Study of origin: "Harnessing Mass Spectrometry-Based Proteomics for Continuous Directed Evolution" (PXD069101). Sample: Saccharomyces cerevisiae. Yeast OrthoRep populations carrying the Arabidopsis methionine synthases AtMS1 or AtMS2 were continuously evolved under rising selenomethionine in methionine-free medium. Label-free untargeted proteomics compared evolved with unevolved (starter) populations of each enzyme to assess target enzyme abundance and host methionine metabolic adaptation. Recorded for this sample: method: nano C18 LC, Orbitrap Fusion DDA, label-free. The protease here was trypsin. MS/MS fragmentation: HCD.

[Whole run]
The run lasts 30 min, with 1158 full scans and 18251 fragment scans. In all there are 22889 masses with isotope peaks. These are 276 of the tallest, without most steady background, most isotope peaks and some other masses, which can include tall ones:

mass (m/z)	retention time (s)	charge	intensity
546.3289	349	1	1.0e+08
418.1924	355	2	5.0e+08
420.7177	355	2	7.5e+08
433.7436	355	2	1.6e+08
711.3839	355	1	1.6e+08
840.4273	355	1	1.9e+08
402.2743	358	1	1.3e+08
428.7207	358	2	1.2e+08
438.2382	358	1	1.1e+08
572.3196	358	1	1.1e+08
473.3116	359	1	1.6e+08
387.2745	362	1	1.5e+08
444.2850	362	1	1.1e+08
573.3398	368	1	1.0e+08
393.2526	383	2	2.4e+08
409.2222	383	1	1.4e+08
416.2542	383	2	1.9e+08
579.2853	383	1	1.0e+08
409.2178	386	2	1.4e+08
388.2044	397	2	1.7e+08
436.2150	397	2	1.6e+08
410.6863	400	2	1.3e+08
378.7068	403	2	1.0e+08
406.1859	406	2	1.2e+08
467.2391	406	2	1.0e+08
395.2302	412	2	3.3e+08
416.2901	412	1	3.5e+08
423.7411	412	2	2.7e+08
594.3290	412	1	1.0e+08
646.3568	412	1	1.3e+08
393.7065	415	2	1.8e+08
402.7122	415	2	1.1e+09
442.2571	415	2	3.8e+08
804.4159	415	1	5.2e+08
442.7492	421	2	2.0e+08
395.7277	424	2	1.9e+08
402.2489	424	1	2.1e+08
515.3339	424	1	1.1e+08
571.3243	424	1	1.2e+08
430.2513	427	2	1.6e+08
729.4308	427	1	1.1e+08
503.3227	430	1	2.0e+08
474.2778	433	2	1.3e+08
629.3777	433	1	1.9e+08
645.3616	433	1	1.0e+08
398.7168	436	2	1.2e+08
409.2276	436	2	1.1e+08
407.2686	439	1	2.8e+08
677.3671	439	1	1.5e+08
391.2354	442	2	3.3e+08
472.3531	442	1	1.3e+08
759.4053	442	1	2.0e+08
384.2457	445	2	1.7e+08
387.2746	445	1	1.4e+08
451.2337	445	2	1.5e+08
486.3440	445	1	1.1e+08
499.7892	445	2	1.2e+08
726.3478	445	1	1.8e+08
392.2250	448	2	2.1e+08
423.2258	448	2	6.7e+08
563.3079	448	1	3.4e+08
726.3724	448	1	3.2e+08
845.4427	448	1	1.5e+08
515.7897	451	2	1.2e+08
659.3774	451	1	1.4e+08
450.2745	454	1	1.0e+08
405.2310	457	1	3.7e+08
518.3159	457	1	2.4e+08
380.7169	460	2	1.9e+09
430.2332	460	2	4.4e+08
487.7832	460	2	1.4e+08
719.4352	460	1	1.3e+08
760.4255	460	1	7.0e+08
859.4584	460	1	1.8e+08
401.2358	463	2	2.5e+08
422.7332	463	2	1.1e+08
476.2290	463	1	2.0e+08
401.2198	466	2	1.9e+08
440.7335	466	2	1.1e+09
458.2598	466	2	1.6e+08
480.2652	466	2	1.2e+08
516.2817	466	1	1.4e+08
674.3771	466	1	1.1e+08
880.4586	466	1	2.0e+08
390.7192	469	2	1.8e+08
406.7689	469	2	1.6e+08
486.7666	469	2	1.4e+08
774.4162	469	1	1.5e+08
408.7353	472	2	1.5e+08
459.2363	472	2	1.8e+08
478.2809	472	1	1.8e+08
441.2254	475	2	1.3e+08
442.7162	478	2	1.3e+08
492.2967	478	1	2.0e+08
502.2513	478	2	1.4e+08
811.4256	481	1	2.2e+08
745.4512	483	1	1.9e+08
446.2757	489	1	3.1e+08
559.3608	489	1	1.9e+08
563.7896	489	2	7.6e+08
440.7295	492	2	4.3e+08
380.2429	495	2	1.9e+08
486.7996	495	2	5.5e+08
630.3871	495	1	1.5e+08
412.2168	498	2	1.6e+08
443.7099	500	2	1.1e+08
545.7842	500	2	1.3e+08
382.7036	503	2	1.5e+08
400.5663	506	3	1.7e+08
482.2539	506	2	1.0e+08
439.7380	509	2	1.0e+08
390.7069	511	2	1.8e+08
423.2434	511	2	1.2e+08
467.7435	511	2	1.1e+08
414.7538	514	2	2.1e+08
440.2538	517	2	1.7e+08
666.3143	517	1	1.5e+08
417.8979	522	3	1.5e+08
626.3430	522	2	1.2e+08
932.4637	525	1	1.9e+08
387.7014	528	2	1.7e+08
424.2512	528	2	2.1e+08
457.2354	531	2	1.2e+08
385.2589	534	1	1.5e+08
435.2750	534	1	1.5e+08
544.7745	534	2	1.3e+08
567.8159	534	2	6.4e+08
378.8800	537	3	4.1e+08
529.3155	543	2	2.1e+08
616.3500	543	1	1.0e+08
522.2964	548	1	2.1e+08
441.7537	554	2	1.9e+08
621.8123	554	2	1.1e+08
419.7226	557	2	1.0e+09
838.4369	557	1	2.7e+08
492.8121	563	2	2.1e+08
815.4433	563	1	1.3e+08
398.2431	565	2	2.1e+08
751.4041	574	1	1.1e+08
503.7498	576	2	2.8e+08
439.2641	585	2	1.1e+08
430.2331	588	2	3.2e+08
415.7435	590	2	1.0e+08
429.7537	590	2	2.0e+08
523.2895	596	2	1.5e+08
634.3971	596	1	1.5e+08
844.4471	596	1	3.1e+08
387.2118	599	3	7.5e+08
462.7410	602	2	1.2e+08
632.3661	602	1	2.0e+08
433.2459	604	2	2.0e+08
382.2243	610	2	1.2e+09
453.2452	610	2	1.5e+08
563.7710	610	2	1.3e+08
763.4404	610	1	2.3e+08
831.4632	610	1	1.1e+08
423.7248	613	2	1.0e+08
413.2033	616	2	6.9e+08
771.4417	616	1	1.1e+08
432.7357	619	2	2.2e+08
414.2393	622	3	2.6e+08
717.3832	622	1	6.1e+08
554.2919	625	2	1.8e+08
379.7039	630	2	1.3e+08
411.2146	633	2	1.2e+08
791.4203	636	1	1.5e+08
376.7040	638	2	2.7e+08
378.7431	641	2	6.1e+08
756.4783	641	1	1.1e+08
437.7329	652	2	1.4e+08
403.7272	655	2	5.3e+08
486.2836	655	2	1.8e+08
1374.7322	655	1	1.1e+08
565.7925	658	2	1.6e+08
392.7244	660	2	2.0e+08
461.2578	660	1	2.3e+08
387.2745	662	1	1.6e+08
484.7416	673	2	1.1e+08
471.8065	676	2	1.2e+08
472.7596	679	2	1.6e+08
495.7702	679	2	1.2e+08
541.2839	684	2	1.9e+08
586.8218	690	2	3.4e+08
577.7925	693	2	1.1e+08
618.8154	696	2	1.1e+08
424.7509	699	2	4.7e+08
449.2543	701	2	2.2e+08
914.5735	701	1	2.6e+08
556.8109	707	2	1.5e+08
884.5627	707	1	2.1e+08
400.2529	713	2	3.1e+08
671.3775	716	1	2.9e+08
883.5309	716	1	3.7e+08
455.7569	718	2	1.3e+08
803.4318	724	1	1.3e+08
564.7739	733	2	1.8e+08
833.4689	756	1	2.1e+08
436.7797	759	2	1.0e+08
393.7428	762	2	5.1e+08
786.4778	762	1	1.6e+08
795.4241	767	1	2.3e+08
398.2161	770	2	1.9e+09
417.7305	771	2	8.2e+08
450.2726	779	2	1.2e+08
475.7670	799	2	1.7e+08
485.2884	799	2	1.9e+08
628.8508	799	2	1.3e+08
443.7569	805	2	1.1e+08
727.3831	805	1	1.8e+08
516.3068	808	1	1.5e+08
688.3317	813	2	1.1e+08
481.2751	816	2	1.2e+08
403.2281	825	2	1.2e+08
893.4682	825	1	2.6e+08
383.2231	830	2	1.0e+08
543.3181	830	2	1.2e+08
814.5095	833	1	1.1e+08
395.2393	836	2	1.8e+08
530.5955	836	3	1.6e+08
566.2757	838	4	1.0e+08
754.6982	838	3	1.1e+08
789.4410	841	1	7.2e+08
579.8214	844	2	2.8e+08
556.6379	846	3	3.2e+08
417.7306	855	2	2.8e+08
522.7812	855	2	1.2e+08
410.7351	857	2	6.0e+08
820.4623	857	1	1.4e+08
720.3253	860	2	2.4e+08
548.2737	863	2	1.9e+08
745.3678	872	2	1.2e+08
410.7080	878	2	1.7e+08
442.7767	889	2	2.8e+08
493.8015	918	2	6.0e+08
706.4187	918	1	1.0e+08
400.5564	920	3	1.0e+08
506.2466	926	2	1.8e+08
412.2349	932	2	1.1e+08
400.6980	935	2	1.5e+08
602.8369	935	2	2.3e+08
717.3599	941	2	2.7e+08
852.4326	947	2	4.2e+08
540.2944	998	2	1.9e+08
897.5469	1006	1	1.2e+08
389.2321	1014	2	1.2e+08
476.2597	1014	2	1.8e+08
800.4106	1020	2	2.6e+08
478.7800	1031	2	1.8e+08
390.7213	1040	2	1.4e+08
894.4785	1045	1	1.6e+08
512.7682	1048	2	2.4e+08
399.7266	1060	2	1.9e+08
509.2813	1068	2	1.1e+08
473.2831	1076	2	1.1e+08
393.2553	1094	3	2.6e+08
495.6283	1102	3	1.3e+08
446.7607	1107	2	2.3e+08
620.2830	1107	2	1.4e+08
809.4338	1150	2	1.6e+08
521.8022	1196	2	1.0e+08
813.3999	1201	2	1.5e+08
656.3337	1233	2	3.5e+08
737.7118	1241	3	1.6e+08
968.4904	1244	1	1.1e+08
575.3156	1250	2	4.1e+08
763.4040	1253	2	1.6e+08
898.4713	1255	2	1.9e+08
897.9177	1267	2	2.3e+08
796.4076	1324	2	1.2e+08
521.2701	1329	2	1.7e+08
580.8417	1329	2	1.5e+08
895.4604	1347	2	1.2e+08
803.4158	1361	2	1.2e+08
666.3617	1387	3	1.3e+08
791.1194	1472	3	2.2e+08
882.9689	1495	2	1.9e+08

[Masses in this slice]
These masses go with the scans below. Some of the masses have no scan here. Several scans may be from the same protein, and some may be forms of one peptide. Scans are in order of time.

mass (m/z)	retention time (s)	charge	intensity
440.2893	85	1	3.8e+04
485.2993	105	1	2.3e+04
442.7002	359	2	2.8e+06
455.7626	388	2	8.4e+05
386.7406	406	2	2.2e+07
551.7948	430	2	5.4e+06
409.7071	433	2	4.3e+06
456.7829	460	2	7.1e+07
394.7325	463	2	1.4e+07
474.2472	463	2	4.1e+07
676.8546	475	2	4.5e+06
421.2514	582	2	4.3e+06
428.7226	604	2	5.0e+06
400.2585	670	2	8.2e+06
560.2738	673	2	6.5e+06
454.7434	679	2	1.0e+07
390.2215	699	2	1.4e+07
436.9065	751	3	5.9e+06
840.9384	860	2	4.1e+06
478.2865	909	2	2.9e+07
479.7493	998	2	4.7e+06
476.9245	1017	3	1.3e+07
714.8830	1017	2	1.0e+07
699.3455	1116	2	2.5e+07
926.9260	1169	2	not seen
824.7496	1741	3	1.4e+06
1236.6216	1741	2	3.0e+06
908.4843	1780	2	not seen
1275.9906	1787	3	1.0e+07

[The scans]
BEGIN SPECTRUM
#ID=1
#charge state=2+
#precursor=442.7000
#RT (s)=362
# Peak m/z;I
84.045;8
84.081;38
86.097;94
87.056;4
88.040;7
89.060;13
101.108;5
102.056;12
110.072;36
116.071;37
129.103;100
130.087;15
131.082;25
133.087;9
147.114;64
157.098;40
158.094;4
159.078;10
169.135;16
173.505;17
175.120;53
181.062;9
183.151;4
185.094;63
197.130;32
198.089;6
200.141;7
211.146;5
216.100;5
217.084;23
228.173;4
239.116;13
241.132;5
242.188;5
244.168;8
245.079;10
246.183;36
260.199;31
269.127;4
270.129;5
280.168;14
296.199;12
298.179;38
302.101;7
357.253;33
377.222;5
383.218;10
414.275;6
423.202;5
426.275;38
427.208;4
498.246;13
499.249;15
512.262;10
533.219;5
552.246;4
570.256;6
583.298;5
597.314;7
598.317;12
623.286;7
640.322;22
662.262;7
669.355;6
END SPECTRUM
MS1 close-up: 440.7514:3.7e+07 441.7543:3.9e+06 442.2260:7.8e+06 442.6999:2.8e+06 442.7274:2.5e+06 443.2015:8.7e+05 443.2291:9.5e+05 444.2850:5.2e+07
Candidate peptides:
#1 DEGAEAHR - confident
From: Vacuolar transporter chaperone complex subunit 4 (VTC4, P47075)
Peak identities: immonium E-H2O 84.05 | a(1) 88.04 | immonium E 102.06 | immonium H 110.07 | y(1)-NH3 158.09 | y(1) 175.12 | a(2) 217.08 | b(2) 245.08 | b(3) 302.10 | y(3) 383.22 | y(4) 512.26 | y(5) 583.30 | y(6) 640.32
Further peaks fit a co-eluting peptide: GGTAVAHDR [z=2] - b(3) 216.10 | y(3) 427.21 | y(4) 498.25 | y(5) 597.31

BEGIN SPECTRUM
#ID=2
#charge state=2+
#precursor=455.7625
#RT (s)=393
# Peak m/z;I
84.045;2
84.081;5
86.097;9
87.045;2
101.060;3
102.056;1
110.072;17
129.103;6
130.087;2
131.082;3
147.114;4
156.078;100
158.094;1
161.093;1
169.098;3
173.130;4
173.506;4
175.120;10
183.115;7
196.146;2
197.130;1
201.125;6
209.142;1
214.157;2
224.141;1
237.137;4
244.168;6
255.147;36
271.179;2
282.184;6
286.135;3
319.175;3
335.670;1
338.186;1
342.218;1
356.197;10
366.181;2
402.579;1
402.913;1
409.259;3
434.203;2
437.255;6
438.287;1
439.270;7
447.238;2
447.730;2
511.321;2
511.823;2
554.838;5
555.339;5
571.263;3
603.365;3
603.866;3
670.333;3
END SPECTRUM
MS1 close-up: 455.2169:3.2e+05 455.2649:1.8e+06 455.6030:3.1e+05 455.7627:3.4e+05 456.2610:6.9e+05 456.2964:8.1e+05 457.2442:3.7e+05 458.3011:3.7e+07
Candidate peptides:
#1 KEHDLLR - possible
From: Imitation switch two complex protein 1 (ITC1, P53125), if the peptide is right
Peak identities: immonium E-H2O 84.05 | immonium K-NH3 84.08 | immonium L/I 86.10 | immonium E 102.06 | immonium H 110.07 | y(1)-NH3 158.09 | y(1) 175.12 | y(2)-NH3 271.18 | precursor-NH3²⁺ 447.24

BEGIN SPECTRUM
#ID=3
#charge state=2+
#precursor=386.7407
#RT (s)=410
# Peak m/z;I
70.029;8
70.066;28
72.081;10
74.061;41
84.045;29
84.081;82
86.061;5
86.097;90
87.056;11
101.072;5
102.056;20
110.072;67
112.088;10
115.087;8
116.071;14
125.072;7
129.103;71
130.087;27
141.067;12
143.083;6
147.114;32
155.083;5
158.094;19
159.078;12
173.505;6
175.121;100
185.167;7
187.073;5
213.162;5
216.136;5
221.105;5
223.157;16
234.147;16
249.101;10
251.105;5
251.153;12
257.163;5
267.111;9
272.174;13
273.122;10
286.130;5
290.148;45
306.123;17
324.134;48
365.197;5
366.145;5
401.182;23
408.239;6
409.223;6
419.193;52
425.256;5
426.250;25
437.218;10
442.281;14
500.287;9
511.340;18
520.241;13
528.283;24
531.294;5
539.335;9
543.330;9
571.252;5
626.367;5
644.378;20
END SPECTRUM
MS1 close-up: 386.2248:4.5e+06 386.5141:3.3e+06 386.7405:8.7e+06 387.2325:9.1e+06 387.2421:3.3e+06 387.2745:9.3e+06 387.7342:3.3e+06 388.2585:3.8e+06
Candidate peptides:
#1 RAPTISK - likely
From: ATP phosphoribosyltransferase (HIS1, P00498), if the peptide is right
Peak identities: immonium P 70.07 | immonium T 74.06 | immonium K-NH3 84.08 | immonium L/I 86.10 | immonium R-NH3 112.09 | y(1)-H2O 129.10 | y(1)-NH3 130.09 | y(1) 147.11 | y(2)-H2O 216.14 | y(2) 234.15 | b(4)-H2O 408.24 | b(4)-NH3 409.22 | b(4) 426.25 | a(5) 511.34 | b(5) 539.34 | b(6) 626.37

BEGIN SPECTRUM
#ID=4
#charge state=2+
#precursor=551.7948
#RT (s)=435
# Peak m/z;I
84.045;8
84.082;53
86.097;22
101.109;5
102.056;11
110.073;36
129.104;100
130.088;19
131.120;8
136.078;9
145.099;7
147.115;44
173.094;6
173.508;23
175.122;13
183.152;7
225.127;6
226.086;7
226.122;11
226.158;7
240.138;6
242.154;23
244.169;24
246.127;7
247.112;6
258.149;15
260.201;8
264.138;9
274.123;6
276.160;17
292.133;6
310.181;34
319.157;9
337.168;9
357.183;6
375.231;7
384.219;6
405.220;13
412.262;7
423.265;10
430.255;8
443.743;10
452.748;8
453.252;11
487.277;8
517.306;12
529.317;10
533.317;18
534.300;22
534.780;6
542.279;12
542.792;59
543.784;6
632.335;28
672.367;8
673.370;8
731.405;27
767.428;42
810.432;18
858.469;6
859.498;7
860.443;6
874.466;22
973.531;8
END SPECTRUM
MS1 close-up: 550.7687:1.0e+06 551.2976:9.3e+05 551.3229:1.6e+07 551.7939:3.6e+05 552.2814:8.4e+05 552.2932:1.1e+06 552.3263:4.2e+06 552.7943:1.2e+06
Candidate peptides:
#1 ENKVDAAVEK - confident
From: Eukaryotic translation initiation factor 4B (TIF3, P34167)
Peak identities: immonium E-H2O 84.05 | immonium K-NH3 84.08 | immonium K 101.11 | a(1) 102.06 | y(1)-H2O 129.10 | y(1)-NH3 130.09 | y(1) 147.12 | b(2)-H2O 226.09 | internal AAV 242.15 | y(2)-H2O 258.15 | y(2) 276.16 | internal VDAA 357.18 | y(3) 375.23 | b(8)-H2O²⁺ 405.22 | y(8)²⁺ 430.26 | b(4)-H2O 453.25 | y(9)²⁺ 487.28 | y(5) 517.31 | precursor-H2O²⁺ 542.79 | y(6) 632.34 | y(7) 731.41 | y(8) 859.50

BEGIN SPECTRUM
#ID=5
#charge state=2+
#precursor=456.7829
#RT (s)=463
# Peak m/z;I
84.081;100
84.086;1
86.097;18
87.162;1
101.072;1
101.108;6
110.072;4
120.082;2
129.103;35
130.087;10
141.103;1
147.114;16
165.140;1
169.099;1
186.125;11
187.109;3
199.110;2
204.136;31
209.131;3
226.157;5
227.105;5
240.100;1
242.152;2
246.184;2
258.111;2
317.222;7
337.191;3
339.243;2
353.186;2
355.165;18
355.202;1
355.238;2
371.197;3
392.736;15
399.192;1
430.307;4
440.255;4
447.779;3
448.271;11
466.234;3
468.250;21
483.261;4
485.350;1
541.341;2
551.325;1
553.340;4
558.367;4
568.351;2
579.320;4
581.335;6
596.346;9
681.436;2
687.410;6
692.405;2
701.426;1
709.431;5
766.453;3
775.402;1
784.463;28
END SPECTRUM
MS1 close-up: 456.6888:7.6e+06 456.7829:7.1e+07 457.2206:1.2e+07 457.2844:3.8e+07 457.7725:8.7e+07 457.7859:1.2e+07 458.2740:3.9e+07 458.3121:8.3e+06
Candidate peptides:
#1 KPEQLIGK - confident
From: ATP phosphoribosyltransferase (HIS1, P00498)
Peak identities: immonium K-NH3 84.08 | immonium L/I 86.10 | immonium Q 101.07 | a(1) 101.11 | y(1)-H2O 129.10 | y(1)-NH3 130.09 | y(1) 147.11 | y(2)-H2O 186.13 | y(2)-NH3 187.11 | internal PE-CO 199.11 | y(2) 204.14 | b(2)-NH3 209.13 | b(2) 226.16 | internal PE 227.11 | internal EQ-H2O 240.10 | internal QL 242.15 | internal EQ 258.11 | y(3) 317.22 | b(3)-H2O 337.19 | internal EQL-H2O 353.19 | internal PEQ 355.17 | b(3) 355.20 | internal QLI 355.24 | internal EQL 371.20 | y(7)²⁺ 392.74 | y(4) 430.31 | precursor-H2O²⁺ 447.78 | precursor-NH3²⁺ 448.27 | b(4)-NH3 466.23 | internal PEQL 468.25 | b(4) 483.26 | y(5)-NH3 541.34 | y(5) 558.37 | a(5) 568.35 | b(5)-NH3 579.32 | internal PEQLI 581.34 | b(5) 596.35 | a(6) 681.44 | y(6) 687.41 | b(6)-NH3 692.41 | b(6) 709.43 | b(7) 766.45 | y(7) 784.46

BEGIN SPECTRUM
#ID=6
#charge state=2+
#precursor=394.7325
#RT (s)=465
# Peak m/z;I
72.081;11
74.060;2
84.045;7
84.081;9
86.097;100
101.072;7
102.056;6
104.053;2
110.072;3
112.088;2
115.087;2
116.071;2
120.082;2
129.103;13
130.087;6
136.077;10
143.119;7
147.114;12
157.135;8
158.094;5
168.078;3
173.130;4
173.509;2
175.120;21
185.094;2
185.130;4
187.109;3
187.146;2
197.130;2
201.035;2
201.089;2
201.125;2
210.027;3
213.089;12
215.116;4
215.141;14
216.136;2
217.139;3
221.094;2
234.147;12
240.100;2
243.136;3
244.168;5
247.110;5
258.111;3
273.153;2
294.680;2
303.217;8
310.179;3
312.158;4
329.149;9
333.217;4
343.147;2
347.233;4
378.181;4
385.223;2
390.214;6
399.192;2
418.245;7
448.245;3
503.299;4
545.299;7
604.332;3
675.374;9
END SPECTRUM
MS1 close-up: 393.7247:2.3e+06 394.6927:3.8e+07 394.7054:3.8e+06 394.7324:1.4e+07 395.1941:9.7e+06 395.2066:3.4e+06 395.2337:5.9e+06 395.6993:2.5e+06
Candidate peptides:
#1 IAEQISK - likely
#2 LAEQISK - unlikely
I/L variants: identical fragment masses.
From: Fumarate hydratase, mitochondrial (FUM1, P08417) (or a close relative)
Peak identities (first sequence): immonium E-H2O 84.05 | immonium K-NH3 84.08 | immonium L/I 86.10 | immonium Q 101.07 | immonium E 102.06 | y(1)-H2O 129.10 | y(1)-NH3 130.09 | y(1) 147.11 | a(2) 157.14 | b(2) 185.13 | y(2)-H2O 216.14 | y(2) 234.15 | internal AEQ 329.15 | y(3) 347.23 | y(5) 604.33 | y(6) 675.37

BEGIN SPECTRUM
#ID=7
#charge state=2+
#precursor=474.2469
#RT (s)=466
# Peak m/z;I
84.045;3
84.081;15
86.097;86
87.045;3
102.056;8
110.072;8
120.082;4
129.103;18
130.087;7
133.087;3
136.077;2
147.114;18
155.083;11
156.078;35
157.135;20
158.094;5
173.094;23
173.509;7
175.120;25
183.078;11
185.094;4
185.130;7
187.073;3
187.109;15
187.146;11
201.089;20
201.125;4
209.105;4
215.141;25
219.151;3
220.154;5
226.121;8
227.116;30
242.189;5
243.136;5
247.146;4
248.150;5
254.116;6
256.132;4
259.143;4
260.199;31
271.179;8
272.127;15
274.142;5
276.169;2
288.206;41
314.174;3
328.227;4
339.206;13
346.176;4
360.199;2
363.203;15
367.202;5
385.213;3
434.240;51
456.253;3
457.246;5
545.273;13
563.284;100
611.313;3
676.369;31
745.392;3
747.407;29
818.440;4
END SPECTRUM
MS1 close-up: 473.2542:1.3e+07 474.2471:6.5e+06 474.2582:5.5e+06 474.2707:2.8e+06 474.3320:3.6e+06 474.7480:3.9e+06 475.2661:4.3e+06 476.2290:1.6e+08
Candidate peptides:
#1 EAAIEASTR - confident
From: Alcohol dehydrogenase 1 (ADH1, P00330) (or a close relative)
Peak identities: immonium E-H2O 84.05 | immonium L/I 86.10 | a(1) 102.06 | internal AI-CO 157.14 | y(1)-NH3 158.09 | a(2) 173.09 | y(1) 175.12 | b(2)-H2O 183.08 | internal AI 185.13 | b(2) 201.09 | internal IE-CO 215.14 | internal IE 243.14 | b(3)-H2O 254.12 | y(2)-NH3 259.14 | b(3) 272.13 | y(2) 276.17 | internal AIE 314.17 | y(3)-NH3 346.18 | y(3) 363.20 | b(4)-H2O 367.20 | b(4) 385.21 | y(4) 434.24 | y(5)-H2O 545.27 | y(5) 563.28 | y(6) 676.37 | y(7) 747.41 | y(8) 818.44

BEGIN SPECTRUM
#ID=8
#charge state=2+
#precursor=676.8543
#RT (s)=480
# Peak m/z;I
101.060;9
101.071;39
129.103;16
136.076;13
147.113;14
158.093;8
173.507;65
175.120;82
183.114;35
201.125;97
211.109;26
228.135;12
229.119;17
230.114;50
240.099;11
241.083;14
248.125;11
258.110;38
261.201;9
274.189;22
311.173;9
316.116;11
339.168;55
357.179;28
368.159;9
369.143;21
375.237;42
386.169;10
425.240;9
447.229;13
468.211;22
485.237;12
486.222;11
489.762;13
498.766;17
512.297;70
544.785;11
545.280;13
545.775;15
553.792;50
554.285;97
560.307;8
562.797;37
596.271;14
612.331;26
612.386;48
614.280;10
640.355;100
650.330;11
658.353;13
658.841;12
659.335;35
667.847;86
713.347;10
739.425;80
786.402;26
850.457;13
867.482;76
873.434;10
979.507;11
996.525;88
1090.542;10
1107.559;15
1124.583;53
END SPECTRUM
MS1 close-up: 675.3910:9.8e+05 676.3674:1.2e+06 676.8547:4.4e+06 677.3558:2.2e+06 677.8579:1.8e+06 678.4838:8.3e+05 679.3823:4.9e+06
Candidate peptides:
#1 EVQEQVQHTVR - confident
From: Vacuolar transporter chaperone complex subunit 4 (VTC4, P47075)
Peak identities: immonium Q 101.07 | y(1)-NH3 158.09 | y(1) 175.12 | a(2) 201.13 | b(2)-H2O 211.11 | internal VQ 228.14 | b(2) 229.12 | internal QE-CO 230.11 | internal QE-H2O 240.10 | internal QE 258.11 | y(2) 274.19 | b(3)-H2O 339.17 | b(3) 357.18 | internal QEQ-H2O 368.16 | y(3) 375.24 | internal QEQ 386.17 | y(7)-H2O²⁺ 425.24 | b(4)-H2O 468.21 | internal VQEQ 485.24 | b(4) 486.22 | y(8)-H2O²⁺ 489.76 | y(8)²⁺ 498.77 | y(4) 512.30 | y(9)-H2O²⁺ 553.79 | y(9)-NH3²⁺ 554.29 | y(9)²⁺ 562.80 | b(5)-H2O 596.27 | y(10)²⁺ 612.33 | b(5) 614.28 | y(5) 640.36 | precursor-H2O²⁺ 667.85 | b(6) 713.35 | y(6) 739.43 | y(7)-NH3 850.46 | y(7) 867.48 | y(8)-NH3 979.51 | y(8) 996.53 | y(9)-NH3 1107.56 | y(9) 1124.58

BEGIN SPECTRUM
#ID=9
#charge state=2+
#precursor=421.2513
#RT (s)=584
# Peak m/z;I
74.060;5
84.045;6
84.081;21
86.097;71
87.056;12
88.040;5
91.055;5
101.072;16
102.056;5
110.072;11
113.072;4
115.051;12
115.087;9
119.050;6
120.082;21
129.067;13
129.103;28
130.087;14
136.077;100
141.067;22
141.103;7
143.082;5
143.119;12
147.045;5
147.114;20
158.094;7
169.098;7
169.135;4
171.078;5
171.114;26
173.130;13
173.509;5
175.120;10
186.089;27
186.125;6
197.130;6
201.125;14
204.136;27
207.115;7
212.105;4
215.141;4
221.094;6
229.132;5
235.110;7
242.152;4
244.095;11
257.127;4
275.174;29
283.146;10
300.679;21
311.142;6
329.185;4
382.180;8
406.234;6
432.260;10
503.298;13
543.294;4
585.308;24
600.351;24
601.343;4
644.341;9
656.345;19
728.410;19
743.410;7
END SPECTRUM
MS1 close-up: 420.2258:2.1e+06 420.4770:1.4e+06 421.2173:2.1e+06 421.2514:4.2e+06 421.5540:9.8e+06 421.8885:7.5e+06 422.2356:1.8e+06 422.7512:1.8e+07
Candidate peptides:
#1 IGAPASGLR - confident
From: Coatomer subunit alpha (COP1, P53622)
Peak identities: immonium L/I 86.10 | a(2) 143.12 | y(1)-NH3 158.09 | b(2) 171.11 | y(1) 175.12 | b(3) 242.15 | y(6)²⁺ 300.68 | internal ASGL 329.19 | y(4) 432.26 | y(5) 503.30 | y(6) 600.35 | y(8) 728.41
Further peaks fit a co-eluting peptide: YGADIVTHSATK [z=3] - y(1) 147.11 | b(2) 221.09 | y(4) 406.23 | y(5) 543.29 | y(6) 644.34 | y(7) 743.41

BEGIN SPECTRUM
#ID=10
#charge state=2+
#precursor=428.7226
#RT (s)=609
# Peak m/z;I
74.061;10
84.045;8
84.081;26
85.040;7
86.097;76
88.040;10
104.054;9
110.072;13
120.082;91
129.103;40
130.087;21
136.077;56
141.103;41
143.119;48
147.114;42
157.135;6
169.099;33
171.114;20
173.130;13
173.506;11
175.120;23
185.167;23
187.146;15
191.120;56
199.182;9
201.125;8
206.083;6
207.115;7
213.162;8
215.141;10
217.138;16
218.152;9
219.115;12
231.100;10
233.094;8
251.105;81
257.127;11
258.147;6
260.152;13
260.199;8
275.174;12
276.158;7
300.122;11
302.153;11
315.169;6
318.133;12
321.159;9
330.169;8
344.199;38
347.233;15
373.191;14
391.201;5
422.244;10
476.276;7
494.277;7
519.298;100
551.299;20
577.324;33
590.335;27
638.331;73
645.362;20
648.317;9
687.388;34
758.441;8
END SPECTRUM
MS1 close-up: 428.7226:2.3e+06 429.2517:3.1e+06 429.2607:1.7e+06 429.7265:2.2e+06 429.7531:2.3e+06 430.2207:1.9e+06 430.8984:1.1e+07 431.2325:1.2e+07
Candidate peptides:
#1 AFSGGVYR - confident
From: Acyl-CoA desaturase 1 (OLE1, P21147)
Peak identities: immonium F 120.08 | immonium Y 136.08 | y(1) 175.12 | a(2) 191.12 | b(2) 219.12 | y(2)-NH3 321.16 | y(4) 494.28 | y(5) 551.30 | y(6) 638.33

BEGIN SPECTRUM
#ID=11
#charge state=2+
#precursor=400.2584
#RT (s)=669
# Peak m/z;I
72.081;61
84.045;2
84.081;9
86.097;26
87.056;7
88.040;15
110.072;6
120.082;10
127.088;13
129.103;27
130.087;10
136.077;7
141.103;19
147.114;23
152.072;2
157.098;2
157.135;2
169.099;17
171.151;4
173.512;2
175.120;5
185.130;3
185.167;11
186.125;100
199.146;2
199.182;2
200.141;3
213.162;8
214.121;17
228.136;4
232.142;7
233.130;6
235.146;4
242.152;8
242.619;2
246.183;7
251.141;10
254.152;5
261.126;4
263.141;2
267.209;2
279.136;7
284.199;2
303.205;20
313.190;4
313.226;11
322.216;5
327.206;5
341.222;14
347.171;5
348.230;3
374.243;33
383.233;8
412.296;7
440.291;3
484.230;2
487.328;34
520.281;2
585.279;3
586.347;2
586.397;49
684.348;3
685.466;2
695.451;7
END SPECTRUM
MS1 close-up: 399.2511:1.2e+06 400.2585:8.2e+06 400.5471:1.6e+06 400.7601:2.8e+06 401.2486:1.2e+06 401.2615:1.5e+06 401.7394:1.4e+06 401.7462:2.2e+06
Candidate peptides:
#1 NVVLAGVK - confident
From: Ubiquitin-activating enzyme E1 1 (UBA1, P22515)
Peak identities: immonium V 72.08 | immonium K-NH3 84.08 | immonium L/I 86.10 | a(1) 87.06 | y(1)-H2O 129.10 | y(1)-NH3 130.09 | y(1) 147.11 | internal GV 157.10 | internal LA-CO 157.14 | internal VV-CO 171.15 | internal LA 185.13 | internal VL-CO 185.17 | a(2) 186.13 | internal VV 199.15 | internal VL 213.16 | b(2) 214.12 | internal AGV 228.14 | internal LAG 242.15 | y(2) 246.18 | internal VLA 284.20 | y(3) 303.21 | b(3) 313.19 | internal VLAG 341.22 | y(4) 374.24 | y(5) 487.33 | y(6) 586.40 | y(7) 685.47

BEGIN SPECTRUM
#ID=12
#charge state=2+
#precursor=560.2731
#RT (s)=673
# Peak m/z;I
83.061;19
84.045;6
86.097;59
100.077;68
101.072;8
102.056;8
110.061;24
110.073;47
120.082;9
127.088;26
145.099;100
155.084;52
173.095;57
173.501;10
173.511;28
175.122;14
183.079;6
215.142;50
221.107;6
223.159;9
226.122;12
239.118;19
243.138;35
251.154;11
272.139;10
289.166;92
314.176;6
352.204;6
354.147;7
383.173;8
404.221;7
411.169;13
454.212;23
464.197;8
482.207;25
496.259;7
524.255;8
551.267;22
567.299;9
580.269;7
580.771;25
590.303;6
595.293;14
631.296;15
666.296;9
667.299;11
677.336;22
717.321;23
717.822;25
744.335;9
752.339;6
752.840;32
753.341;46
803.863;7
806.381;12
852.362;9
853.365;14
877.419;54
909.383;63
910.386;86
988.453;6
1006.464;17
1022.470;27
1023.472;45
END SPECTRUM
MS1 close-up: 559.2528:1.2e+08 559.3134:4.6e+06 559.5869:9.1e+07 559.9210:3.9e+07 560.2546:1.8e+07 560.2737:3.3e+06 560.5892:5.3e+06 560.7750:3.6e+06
Candidate peptides:
#1 LEAESWQEK - confident
From: Tropomyosin-1 (TPM1, P17536)
Peak identities: immonium E-H2O 84.05 | immonium L/I 86.10 | immonium Q 101.07 | immonium E 102.06 | a(2) 215.14 | b(2) 243.14 | b(3) 314.18 | y(3) 404.22 | y(4) 590.30 | y(5) 677.34 | y(6) 806.38 | y(7) 877.42 | y(8)-H2O 988.45 | y(8) 1006.46

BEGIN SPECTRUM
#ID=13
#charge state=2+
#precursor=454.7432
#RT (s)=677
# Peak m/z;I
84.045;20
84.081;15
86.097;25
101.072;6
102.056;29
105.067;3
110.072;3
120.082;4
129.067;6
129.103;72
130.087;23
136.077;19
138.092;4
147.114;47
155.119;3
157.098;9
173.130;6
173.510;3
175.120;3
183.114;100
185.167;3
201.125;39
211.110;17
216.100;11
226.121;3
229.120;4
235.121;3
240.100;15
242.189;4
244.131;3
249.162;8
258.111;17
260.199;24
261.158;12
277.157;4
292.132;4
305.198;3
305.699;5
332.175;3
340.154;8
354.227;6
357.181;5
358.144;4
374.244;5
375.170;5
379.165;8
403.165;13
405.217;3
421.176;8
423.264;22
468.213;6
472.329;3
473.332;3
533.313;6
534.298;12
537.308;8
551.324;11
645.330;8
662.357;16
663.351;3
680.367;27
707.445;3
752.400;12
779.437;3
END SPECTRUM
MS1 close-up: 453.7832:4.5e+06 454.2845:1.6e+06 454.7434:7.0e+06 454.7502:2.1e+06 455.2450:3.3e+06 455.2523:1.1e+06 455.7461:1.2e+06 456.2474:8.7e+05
Candidate peptides:
#1 EVEQYLK - confident
From: Protein ARG5,6, mitochondrial (ARG5,6, Q01217)
Peak identities: immonium E-H2O 84.05 | immonium K-NH3 84.08 | immonium L/I 86.10 | immonium Q 101.07 | a(1) 102.06 | y(1)-H2O 129.10 | y(1)-NH3 130.09 | immonium Y 136.08 | y(1) 147.11 | a(2) 201.13 | b(2)-H2O 211.11 | b(2) 229.12 | internal EQ-H2O 240.10 | y(2)-H2O 242.19 | internal YL-CO 249.16 | internal EQ 258.11 | y(2) 260.20 | internal YL 277.16 | internal QY 292.13 | y(5)-NH3²⁺ 332.18 | b(3)-H2O 340.15 | internal VEQ 357.18 | internal EQY-H2O 403.17 | internal QYL 405.22 | internal EQY 421.18 | y(3) 423.26 | b(4)-H2O 468.21 | y(4)-H2O 533.31 | y(4)-NH3 534.30 | y(4) 551.32 | y(5)-H2O 662.36 | y(5) 680.37 | y(6) 779.44
Further peaks fit a co-eluting peptide: GVSQYLNK [z=2] - b(2) 157.10 | b(3) 244.13 | y(2) 261.16 | y(3) 374.24 | y(4) 537.31 | y(6) 752.40

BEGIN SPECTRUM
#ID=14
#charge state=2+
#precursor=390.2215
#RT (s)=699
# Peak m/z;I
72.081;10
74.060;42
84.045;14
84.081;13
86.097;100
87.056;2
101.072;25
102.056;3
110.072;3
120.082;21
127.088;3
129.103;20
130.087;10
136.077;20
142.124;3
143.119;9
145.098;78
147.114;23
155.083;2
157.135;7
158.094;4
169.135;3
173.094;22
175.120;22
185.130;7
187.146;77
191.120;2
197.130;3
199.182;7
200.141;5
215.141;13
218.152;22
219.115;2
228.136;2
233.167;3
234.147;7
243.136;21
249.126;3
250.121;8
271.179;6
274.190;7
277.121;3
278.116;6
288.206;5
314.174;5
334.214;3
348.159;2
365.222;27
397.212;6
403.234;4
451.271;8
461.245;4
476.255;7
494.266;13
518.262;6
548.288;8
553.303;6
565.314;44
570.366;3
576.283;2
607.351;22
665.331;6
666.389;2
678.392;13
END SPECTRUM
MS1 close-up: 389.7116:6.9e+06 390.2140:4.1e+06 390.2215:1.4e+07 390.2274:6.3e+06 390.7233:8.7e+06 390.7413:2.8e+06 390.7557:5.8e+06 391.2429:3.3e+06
Candidate peptides:
#1 TALEFAK - confident
From: Inosine-5'-monophosphate dehydrogenase 3 (IMD3, P50095)
Peak identities: a(1) 74.06 | immonium E-H2O 84.05 | immonium K-NH3 84.08 | immonium L/I 86.10 | immonium E 102.06 | immonium F 120.08 | y(1)-H2O 129.10 | y(1)-NH3 130.09 | a(2) 145.10 | y(1) 147.11 | b(2)-H2O 155.08 | internal AL-CO 157.14 | b(2) 173.09 | internal AL 185.13 | internal FA-CO 191.12 | y(2)-H2O 200.14 | internal LE-CO 215.14 | y(2) 218.15 | internal FA 219.12 | internal LE 243.14 | internal EF-CO 249.13 | internal EF 277.12 | internal ALE 314.17 | internal EFA 348.16 | y(3) 365.22 | b(4)-H2O 397.21 | internal ALEF 461.25 | y(4)-H2O 476.26 | y(4) 494.27 | y(5) 607.35 | y(6) 678.39

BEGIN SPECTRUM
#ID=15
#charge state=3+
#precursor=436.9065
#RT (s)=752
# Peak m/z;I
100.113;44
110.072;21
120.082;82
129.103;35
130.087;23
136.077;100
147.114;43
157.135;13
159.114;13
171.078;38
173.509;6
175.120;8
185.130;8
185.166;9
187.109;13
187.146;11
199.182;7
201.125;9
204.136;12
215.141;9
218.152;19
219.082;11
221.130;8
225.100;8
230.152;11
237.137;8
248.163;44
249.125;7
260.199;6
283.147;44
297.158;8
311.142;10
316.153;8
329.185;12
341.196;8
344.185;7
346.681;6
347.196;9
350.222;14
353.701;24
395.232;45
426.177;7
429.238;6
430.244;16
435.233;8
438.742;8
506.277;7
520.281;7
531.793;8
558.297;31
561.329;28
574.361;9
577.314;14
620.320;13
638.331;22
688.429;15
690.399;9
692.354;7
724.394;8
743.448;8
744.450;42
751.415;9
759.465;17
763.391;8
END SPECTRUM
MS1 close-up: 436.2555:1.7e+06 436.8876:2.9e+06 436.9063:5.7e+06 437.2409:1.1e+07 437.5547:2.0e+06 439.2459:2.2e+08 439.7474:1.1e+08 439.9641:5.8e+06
Candidate peptides:
#1 LVHSSNLYFTK - confident
From: Acetylornithine aminotransferase, mitochondrial (ARG8, P18544)
Peak identities: immonium H 110.07 | immonium F 120.08 | y(1)-H2O 129.10 | y(1)-NH3 130.09 | immonium Y 136.08 | y(1) 147.11 | a(2) 185.17 | internal FT-CO 221.13 | internal HS 225.10 | y(2)-H2O 230.15 | internal VH 237.14 | y(2) 248.16 | internal FT 249.13 | internal YF-CO 283.15 | internal YF 311.14 | b(3) 350.22 | y(3) 395.23 | internal HSSN 426.18 | b(5)-H2O 506.28 | y(4) 558.30 | b(6)-H2O 620.32 | b(6) 638.33 | b(7) 751.42

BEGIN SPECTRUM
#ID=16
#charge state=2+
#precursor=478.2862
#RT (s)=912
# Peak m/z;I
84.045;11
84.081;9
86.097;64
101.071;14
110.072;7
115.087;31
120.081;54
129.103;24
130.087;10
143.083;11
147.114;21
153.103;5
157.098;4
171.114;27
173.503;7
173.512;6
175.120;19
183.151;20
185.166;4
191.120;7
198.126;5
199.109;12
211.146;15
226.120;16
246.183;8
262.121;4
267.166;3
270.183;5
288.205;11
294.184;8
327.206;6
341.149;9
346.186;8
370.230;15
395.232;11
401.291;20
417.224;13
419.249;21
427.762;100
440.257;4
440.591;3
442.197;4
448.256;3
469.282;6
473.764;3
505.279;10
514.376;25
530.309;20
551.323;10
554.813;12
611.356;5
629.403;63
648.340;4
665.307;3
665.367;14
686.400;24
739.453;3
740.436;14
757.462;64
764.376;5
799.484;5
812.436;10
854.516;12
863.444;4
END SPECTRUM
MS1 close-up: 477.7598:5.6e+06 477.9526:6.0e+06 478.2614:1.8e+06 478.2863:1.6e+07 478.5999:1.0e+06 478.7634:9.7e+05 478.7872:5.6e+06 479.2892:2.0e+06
Candidate peptides:
#1 TPQDILLR - confident
From: NADH-cytochrome b5 reductase 2 (MCR1, P36060)
Peak identities: immonium Q-NH3 84.05 | immonium L/I 86.10 | immonium Q 101.07 | a(2) 171.11 | y(1) 175.12 | internal PQ-CO 198.13 | b(2) 199.11 | internal PQ 226.12 | y(2) 288.21 | internal PQD 341.15 | y(6)-H2O²⁺ 370.23 | y(3) 401.29 | y(7)-NH3²⁺ 419.25 | y(7)²⁺ 427.76 | b(4) 442.20 | precursor-H2O²⁺ 469.28 | y(4) 514.38 | y(5) 629.40 | y(6)-H2O 739.45 | y(6)-NH3 740.44 | y(6) 757.46 | y(7) 854.52

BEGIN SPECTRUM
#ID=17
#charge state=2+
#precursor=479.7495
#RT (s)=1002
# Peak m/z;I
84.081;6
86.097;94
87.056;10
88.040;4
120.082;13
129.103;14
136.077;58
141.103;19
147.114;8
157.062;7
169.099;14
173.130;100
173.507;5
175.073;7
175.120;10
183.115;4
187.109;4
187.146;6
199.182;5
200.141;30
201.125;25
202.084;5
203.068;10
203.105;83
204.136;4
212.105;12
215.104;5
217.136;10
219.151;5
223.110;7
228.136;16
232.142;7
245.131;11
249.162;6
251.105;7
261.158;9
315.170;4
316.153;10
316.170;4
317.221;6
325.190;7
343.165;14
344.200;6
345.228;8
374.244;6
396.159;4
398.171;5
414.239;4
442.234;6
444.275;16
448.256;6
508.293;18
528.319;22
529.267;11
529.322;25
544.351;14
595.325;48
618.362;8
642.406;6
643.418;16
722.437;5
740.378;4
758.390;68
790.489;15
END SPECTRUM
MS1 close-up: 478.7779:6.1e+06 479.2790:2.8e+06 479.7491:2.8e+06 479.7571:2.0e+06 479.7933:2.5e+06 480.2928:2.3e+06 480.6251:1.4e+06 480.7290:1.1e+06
Candidate peptides:
#1 NIDVSNLPS - confident
From: Suppressor protein STM1 (STM1, P39015)
Peak identities: immonium L/I 86.10 | a(1) 87.06 | y(1)-H2O 88.04 | a(2) 200.14 | y(2) 203.11 | b(2) 228.14 | a(3) 315.17 | internal NLP 325.19 | b(3) 343.17 | a(4) 414.24 | b(4) 442.23 | b(5) 529.27

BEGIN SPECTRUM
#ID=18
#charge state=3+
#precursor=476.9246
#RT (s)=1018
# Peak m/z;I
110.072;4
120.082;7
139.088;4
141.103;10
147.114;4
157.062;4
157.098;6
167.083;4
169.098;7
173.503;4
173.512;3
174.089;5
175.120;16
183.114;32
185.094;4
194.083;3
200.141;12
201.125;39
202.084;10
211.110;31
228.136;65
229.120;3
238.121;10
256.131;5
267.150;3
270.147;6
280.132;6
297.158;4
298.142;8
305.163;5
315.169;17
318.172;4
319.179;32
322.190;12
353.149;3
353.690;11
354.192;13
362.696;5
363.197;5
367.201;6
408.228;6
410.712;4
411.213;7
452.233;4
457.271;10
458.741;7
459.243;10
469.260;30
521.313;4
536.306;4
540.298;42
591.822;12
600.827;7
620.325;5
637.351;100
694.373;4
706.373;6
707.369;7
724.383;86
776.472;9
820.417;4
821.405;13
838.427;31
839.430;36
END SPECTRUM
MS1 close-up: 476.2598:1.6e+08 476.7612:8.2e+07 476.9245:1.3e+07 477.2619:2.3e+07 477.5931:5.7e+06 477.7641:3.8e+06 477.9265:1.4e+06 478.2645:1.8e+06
Candidate peptides:
#1 DIEGTHGVVIGGFK - confident
From: Protein ARG5,6, mitochondrial (ARG5,6, Q01217)
Peak identities: immonium H 110.07 | immonium F 120.08 | y(1) 147.11 | a(2) 201.13 | b(2)-H2O 211.11 | b(2) 229.12 | y(4) 408.23 | y(9)²⁺ 457.27 | y(5) 521.31 | y(11)²⁺ 536.31 | y(12)-H2O²⁺ 591.82 | y(12)²⁺ 600.83 | y(8) 776.47

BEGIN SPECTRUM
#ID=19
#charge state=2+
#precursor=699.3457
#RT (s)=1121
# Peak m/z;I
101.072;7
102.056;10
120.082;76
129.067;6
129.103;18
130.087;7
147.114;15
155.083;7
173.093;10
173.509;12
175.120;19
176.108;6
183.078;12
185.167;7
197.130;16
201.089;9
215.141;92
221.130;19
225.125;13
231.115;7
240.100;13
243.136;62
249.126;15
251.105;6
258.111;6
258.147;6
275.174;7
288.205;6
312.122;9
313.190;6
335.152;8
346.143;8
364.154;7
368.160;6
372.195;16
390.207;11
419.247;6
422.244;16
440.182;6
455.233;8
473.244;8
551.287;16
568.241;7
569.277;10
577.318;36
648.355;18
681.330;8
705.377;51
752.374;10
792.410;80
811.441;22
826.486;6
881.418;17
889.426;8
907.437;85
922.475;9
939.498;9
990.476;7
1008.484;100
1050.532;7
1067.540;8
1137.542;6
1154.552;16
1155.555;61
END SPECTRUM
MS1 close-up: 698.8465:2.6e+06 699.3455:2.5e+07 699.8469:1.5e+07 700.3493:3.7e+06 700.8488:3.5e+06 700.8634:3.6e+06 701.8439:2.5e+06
Candidate peptides:
#1 ELFTDSGAGTMIR - confident
From: Protein ARG5,6, mitochondrial (ARG5,6, Q01217)
Peak identities: internal GA-CO 101.07 | a(1) 102.06 | immonium F 120.08 | internal GA 129.07 | y(1) 175.12 | a(2) 215.14 | internal FT-CO 221.13 | b(2)-H2O 225.13 | internal FT-H2O 231.12 | b(2) 243.14 | internal FT 249.13 | y(2) 288.21 | internal FTD-H2O 346.14 | internal FTD 364.15 | b(3)-H2O 372.20 | b(3) 390.21 | y(3) 419.25 | b(4)-H2O 473.24 | y(11)-H2O²⁺ 569.28 | y(5) 577.32 | y(6) 648.36 | y(7) 705.38 | y(8) 792.41 | y(9)-H2O 889.43 | y(9) 907.44 | y(10)-H2O 990.48 | y(10) 1008.48 | y(11)-H2O 1137.54 | y(11) 1155.56

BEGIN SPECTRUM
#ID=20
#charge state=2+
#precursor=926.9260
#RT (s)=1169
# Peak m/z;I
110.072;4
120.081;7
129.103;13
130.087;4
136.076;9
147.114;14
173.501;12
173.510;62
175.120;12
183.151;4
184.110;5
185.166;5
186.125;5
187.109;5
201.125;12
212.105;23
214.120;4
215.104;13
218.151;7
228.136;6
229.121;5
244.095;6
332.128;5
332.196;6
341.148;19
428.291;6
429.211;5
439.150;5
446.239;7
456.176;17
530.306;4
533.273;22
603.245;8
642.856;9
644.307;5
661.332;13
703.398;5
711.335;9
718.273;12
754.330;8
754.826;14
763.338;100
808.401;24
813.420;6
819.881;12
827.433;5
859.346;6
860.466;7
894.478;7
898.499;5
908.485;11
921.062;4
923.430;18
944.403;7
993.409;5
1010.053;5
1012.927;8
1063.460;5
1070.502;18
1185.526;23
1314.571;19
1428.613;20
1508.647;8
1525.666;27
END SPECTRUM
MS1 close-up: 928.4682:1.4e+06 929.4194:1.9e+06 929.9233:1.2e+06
Candidate peptides:
#1 VDIPNEDFDFQSNNAK - confident
From: Protein SCD6 (SCD6, P45978)
Peak identities: immonium F 120.08 | y(1)-H2O 129.10 | y(1)-NH3 130.09 | y(1) 147.11 | internal PN-CO 184.11 | a(2) 187.11 | y(2)-NH3 201.13 | internal PN 212.11 | b(2) 215.10 | y(2) 218.15 | internal DI 229.12 | internal NE 244.10 | y(3) 332.20 | internal PNE 341.15 | y(4)-NH3 429.21 | y(4) 446.24 | internal PNED 456.18 | y(5) 533.27 | internal PNEDF 603.25 | y(6)-NH3 644.31 | y(6) 661.33 | internal PNEDFD 718.27 | y(13)-H2O²⁺ 754.33 | y(13)-NH3²⁺ 754.83 | y(13)²⁺ 763.34 | y(7) 808.40 | y(14)²⁺ 819.88 | y(8) 923.43 | y(9) 1070.50 | y(10) 1185.53 | y(11) 1314.57 | y(12) 1428.61 | y(13)-NH3 1508.65 | y(13) 1525.67

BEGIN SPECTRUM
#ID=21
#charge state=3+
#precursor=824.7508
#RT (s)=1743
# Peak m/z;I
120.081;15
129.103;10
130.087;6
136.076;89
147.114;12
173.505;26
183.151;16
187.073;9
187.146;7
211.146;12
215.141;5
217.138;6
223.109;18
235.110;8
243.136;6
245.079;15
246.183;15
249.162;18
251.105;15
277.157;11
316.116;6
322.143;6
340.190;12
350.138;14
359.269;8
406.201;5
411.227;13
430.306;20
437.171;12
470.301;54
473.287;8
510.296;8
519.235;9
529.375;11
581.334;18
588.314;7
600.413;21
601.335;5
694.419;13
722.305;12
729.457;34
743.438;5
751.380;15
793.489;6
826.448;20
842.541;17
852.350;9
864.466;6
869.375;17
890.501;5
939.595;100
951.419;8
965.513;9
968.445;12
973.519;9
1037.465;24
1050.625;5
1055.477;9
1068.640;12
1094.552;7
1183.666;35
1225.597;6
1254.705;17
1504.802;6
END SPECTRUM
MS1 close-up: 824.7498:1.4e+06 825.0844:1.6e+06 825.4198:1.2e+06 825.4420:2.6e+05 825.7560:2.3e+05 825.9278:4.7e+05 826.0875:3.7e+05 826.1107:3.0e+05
Candidate peptides:
#1 YLENSDFVSYADEPLEAVAIVK - confident
From: Protein ARG5,6, mitochondrial (ARG5,6, Q01217)
Peak identities: immonium F 120.08 | y(1)-H2O 129.10 | y(1)-NH3 130.09 | immonium Y 136.08 | y(1) 147.11 | internal PL-CO 183.15 | internal AD 187.07 | internal PL 211.15 | internal LE-CO 215.14 | internal SY-CO 223.11 | internal YA 235.11 | internal LE 243.14 | internal DE 245.08 | y(2) 246.18 | a(2) 249.16 | internal SY 251.11 | b(2) 277.16 | internal ADE 316.12 | internal SYA 322.14 | internal EPL 340.19 | internal SDF 350.14 | y(3) 359.27 | b(3) 406.20 | internal PLEA 411.23 | y(4) 430.31 | internal SYAD 437.17 | y(9)²⁺ 470.30 | internal PLEAV 510.30 | y(5) 529.38 | internal PLEAVA 581.33 | y(6) 600.41 | b(6) 722.31 | y(7) 729.46 | y(8) 842.54 | b(7)-NH3 852.35 | b(7) 869.38 | y(9) 939.60 | b(8)-NH3 951.42 | b(8) 968.45 | b(9)-H2O 1037.47 | y(10)-H2O 1050.63 | b(9) 1055.48 | y(10) 1068.64 | y(11) 1183.67 | y(12) 1254.71 | y(14) 1504.80

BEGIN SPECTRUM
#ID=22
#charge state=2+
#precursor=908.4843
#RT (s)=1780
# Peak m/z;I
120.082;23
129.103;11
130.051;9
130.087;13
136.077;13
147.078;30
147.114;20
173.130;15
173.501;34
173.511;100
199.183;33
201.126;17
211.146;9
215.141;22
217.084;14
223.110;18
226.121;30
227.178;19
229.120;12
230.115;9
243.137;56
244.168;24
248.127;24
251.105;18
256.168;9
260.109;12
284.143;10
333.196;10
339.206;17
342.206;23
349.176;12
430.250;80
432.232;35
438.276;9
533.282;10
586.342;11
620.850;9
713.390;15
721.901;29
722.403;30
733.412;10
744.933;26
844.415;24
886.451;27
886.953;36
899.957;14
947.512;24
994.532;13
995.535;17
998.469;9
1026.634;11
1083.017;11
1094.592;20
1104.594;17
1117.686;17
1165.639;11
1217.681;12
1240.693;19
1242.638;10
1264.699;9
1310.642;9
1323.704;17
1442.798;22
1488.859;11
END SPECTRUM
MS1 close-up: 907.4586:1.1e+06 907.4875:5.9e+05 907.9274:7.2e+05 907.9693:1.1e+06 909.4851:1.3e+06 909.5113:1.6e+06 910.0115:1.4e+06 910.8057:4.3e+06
Candidate peptides:
#1 LEMPQINSGIFGVPWK - confident
From: ADP-ribose 1''-phosphate phosphatase (POA1, P38218)
Peak identities: immonium F 120.08 | y(1)-H2O 129.10 | y(1)-NH3 130.09 | y(1) 147.11 | a(2) 215.14 | b(2) 243.14 | y(2) 333.20 | internal PQI 339.21 | y(3) 430.25 | y(5) 586.34 | y(13)-NH3²⁺ 713.39 | y(13)²⁺ 721.90 | y(13)²⁺ 13C 722.40 | y(6) 733.41 | y(10) 1104.59 | y(11) 1217.68 | y(13) 1442.80

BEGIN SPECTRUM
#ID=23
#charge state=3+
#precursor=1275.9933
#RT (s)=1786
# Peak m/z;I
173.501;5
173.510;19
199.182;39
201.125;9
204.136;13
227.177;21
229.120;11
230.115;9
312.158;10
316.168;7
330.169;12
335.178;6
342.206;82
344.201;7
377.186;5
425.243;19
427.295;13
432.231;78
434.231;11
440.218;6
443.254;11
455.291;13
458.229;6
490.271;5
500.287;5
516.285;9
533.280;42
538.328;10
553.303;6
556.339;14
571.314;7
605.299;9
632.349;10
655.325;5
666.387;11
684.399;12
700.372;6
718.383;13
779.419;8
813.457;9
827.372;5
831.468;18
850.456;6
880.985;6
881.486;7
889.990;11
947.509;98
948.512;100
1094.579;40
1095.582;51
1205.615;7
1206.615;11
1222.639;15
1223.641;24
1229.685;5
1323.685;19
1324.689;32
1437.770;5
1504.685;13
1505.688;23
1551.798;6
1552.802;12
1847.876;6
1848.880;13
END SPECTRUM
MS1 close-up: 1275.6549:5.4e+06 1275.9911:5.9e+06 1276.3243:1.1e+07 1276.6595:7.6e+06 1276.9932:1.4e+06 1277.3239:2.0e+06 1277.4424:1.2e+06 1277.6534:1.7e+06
Candidate peptides: none found

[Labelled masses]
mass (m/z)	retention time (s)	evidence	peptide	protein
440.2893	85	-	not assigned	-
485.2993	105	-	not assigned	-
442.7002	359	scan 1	DEGAEAHR	VTC4
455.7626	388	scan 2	KEHDLLR (uncertain)	ITC1, if the peptide is right
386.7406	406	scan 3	RAPTISK (uncertain)	HIS1, if the peptide is right
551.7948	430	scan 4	ENKVDAAVEK	TIF3
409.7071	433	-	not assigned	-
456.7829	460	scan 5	KPEQLIGK	HIS1
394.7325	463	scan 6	IAEQISK (I or L uncertain)	FUM1 (or a close relative)
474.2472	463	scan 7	EAAIEASTR	ADH1 (or a close relative)
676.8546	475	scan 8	EVQEQVQHTVR	VTC4
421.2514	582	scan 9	IGAPASGLR	COP1
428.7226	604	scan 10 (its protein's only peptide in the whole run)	AFSGGVYR	OLE1 (rests on one peptide)
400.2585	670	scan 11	NVVLAGVK	UBA1
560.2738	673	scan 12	LEAESWQEK	TPM1
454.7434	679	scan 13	EVEQYLK	ARG5,6
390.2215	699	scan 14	TALEFAK	IMD3
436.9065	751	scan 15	LVHSSNLYFTK	ARG8
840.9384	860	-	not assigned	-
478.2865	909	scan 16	TPQDILLR	MCR1
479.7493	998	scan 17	NIDVSNLPS	STM1
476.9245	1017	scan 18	DIEGTHGVVIGGFK	ARG5,6
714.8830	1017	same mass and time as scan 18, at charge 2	DIEGTHGVVIGGFK	ARG5,6
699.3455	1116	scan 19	ELFTDSGAGTMIR	ARG5,6
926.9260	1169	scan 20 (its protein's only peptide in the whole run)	VDIPNEDFDFQSNNAK	SCD6 (rests on one peptide)
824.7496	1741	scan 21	YLENSDFVSYADEPLEAVAIVK	ARG5,6
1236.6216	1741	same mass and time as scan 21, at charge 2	YLENSDFVSYADEPLEAVAIVK	ARG5,6
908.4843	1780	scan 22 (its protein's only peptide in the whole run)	LEMPQINSGIFGVPWK	POA1 (rests on one peptide)
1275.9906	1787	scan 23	not assigned	-

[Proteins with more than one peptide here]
- Scans 1 and 8: 2 peptides of Vacuolar transporter chaperone complex subunit 4 (VTC4, P47075). These scans cover residues 76-86 and 257-264 of its 721 residues.
- Scans 13, 18, 19 and 21: 4 peptides of Protein ARG5,6, mitochondrial (ARG5,6, Q01217). These scans cover residues 83-89, 337-349, 392-413 and 801-814 of its 863 residues.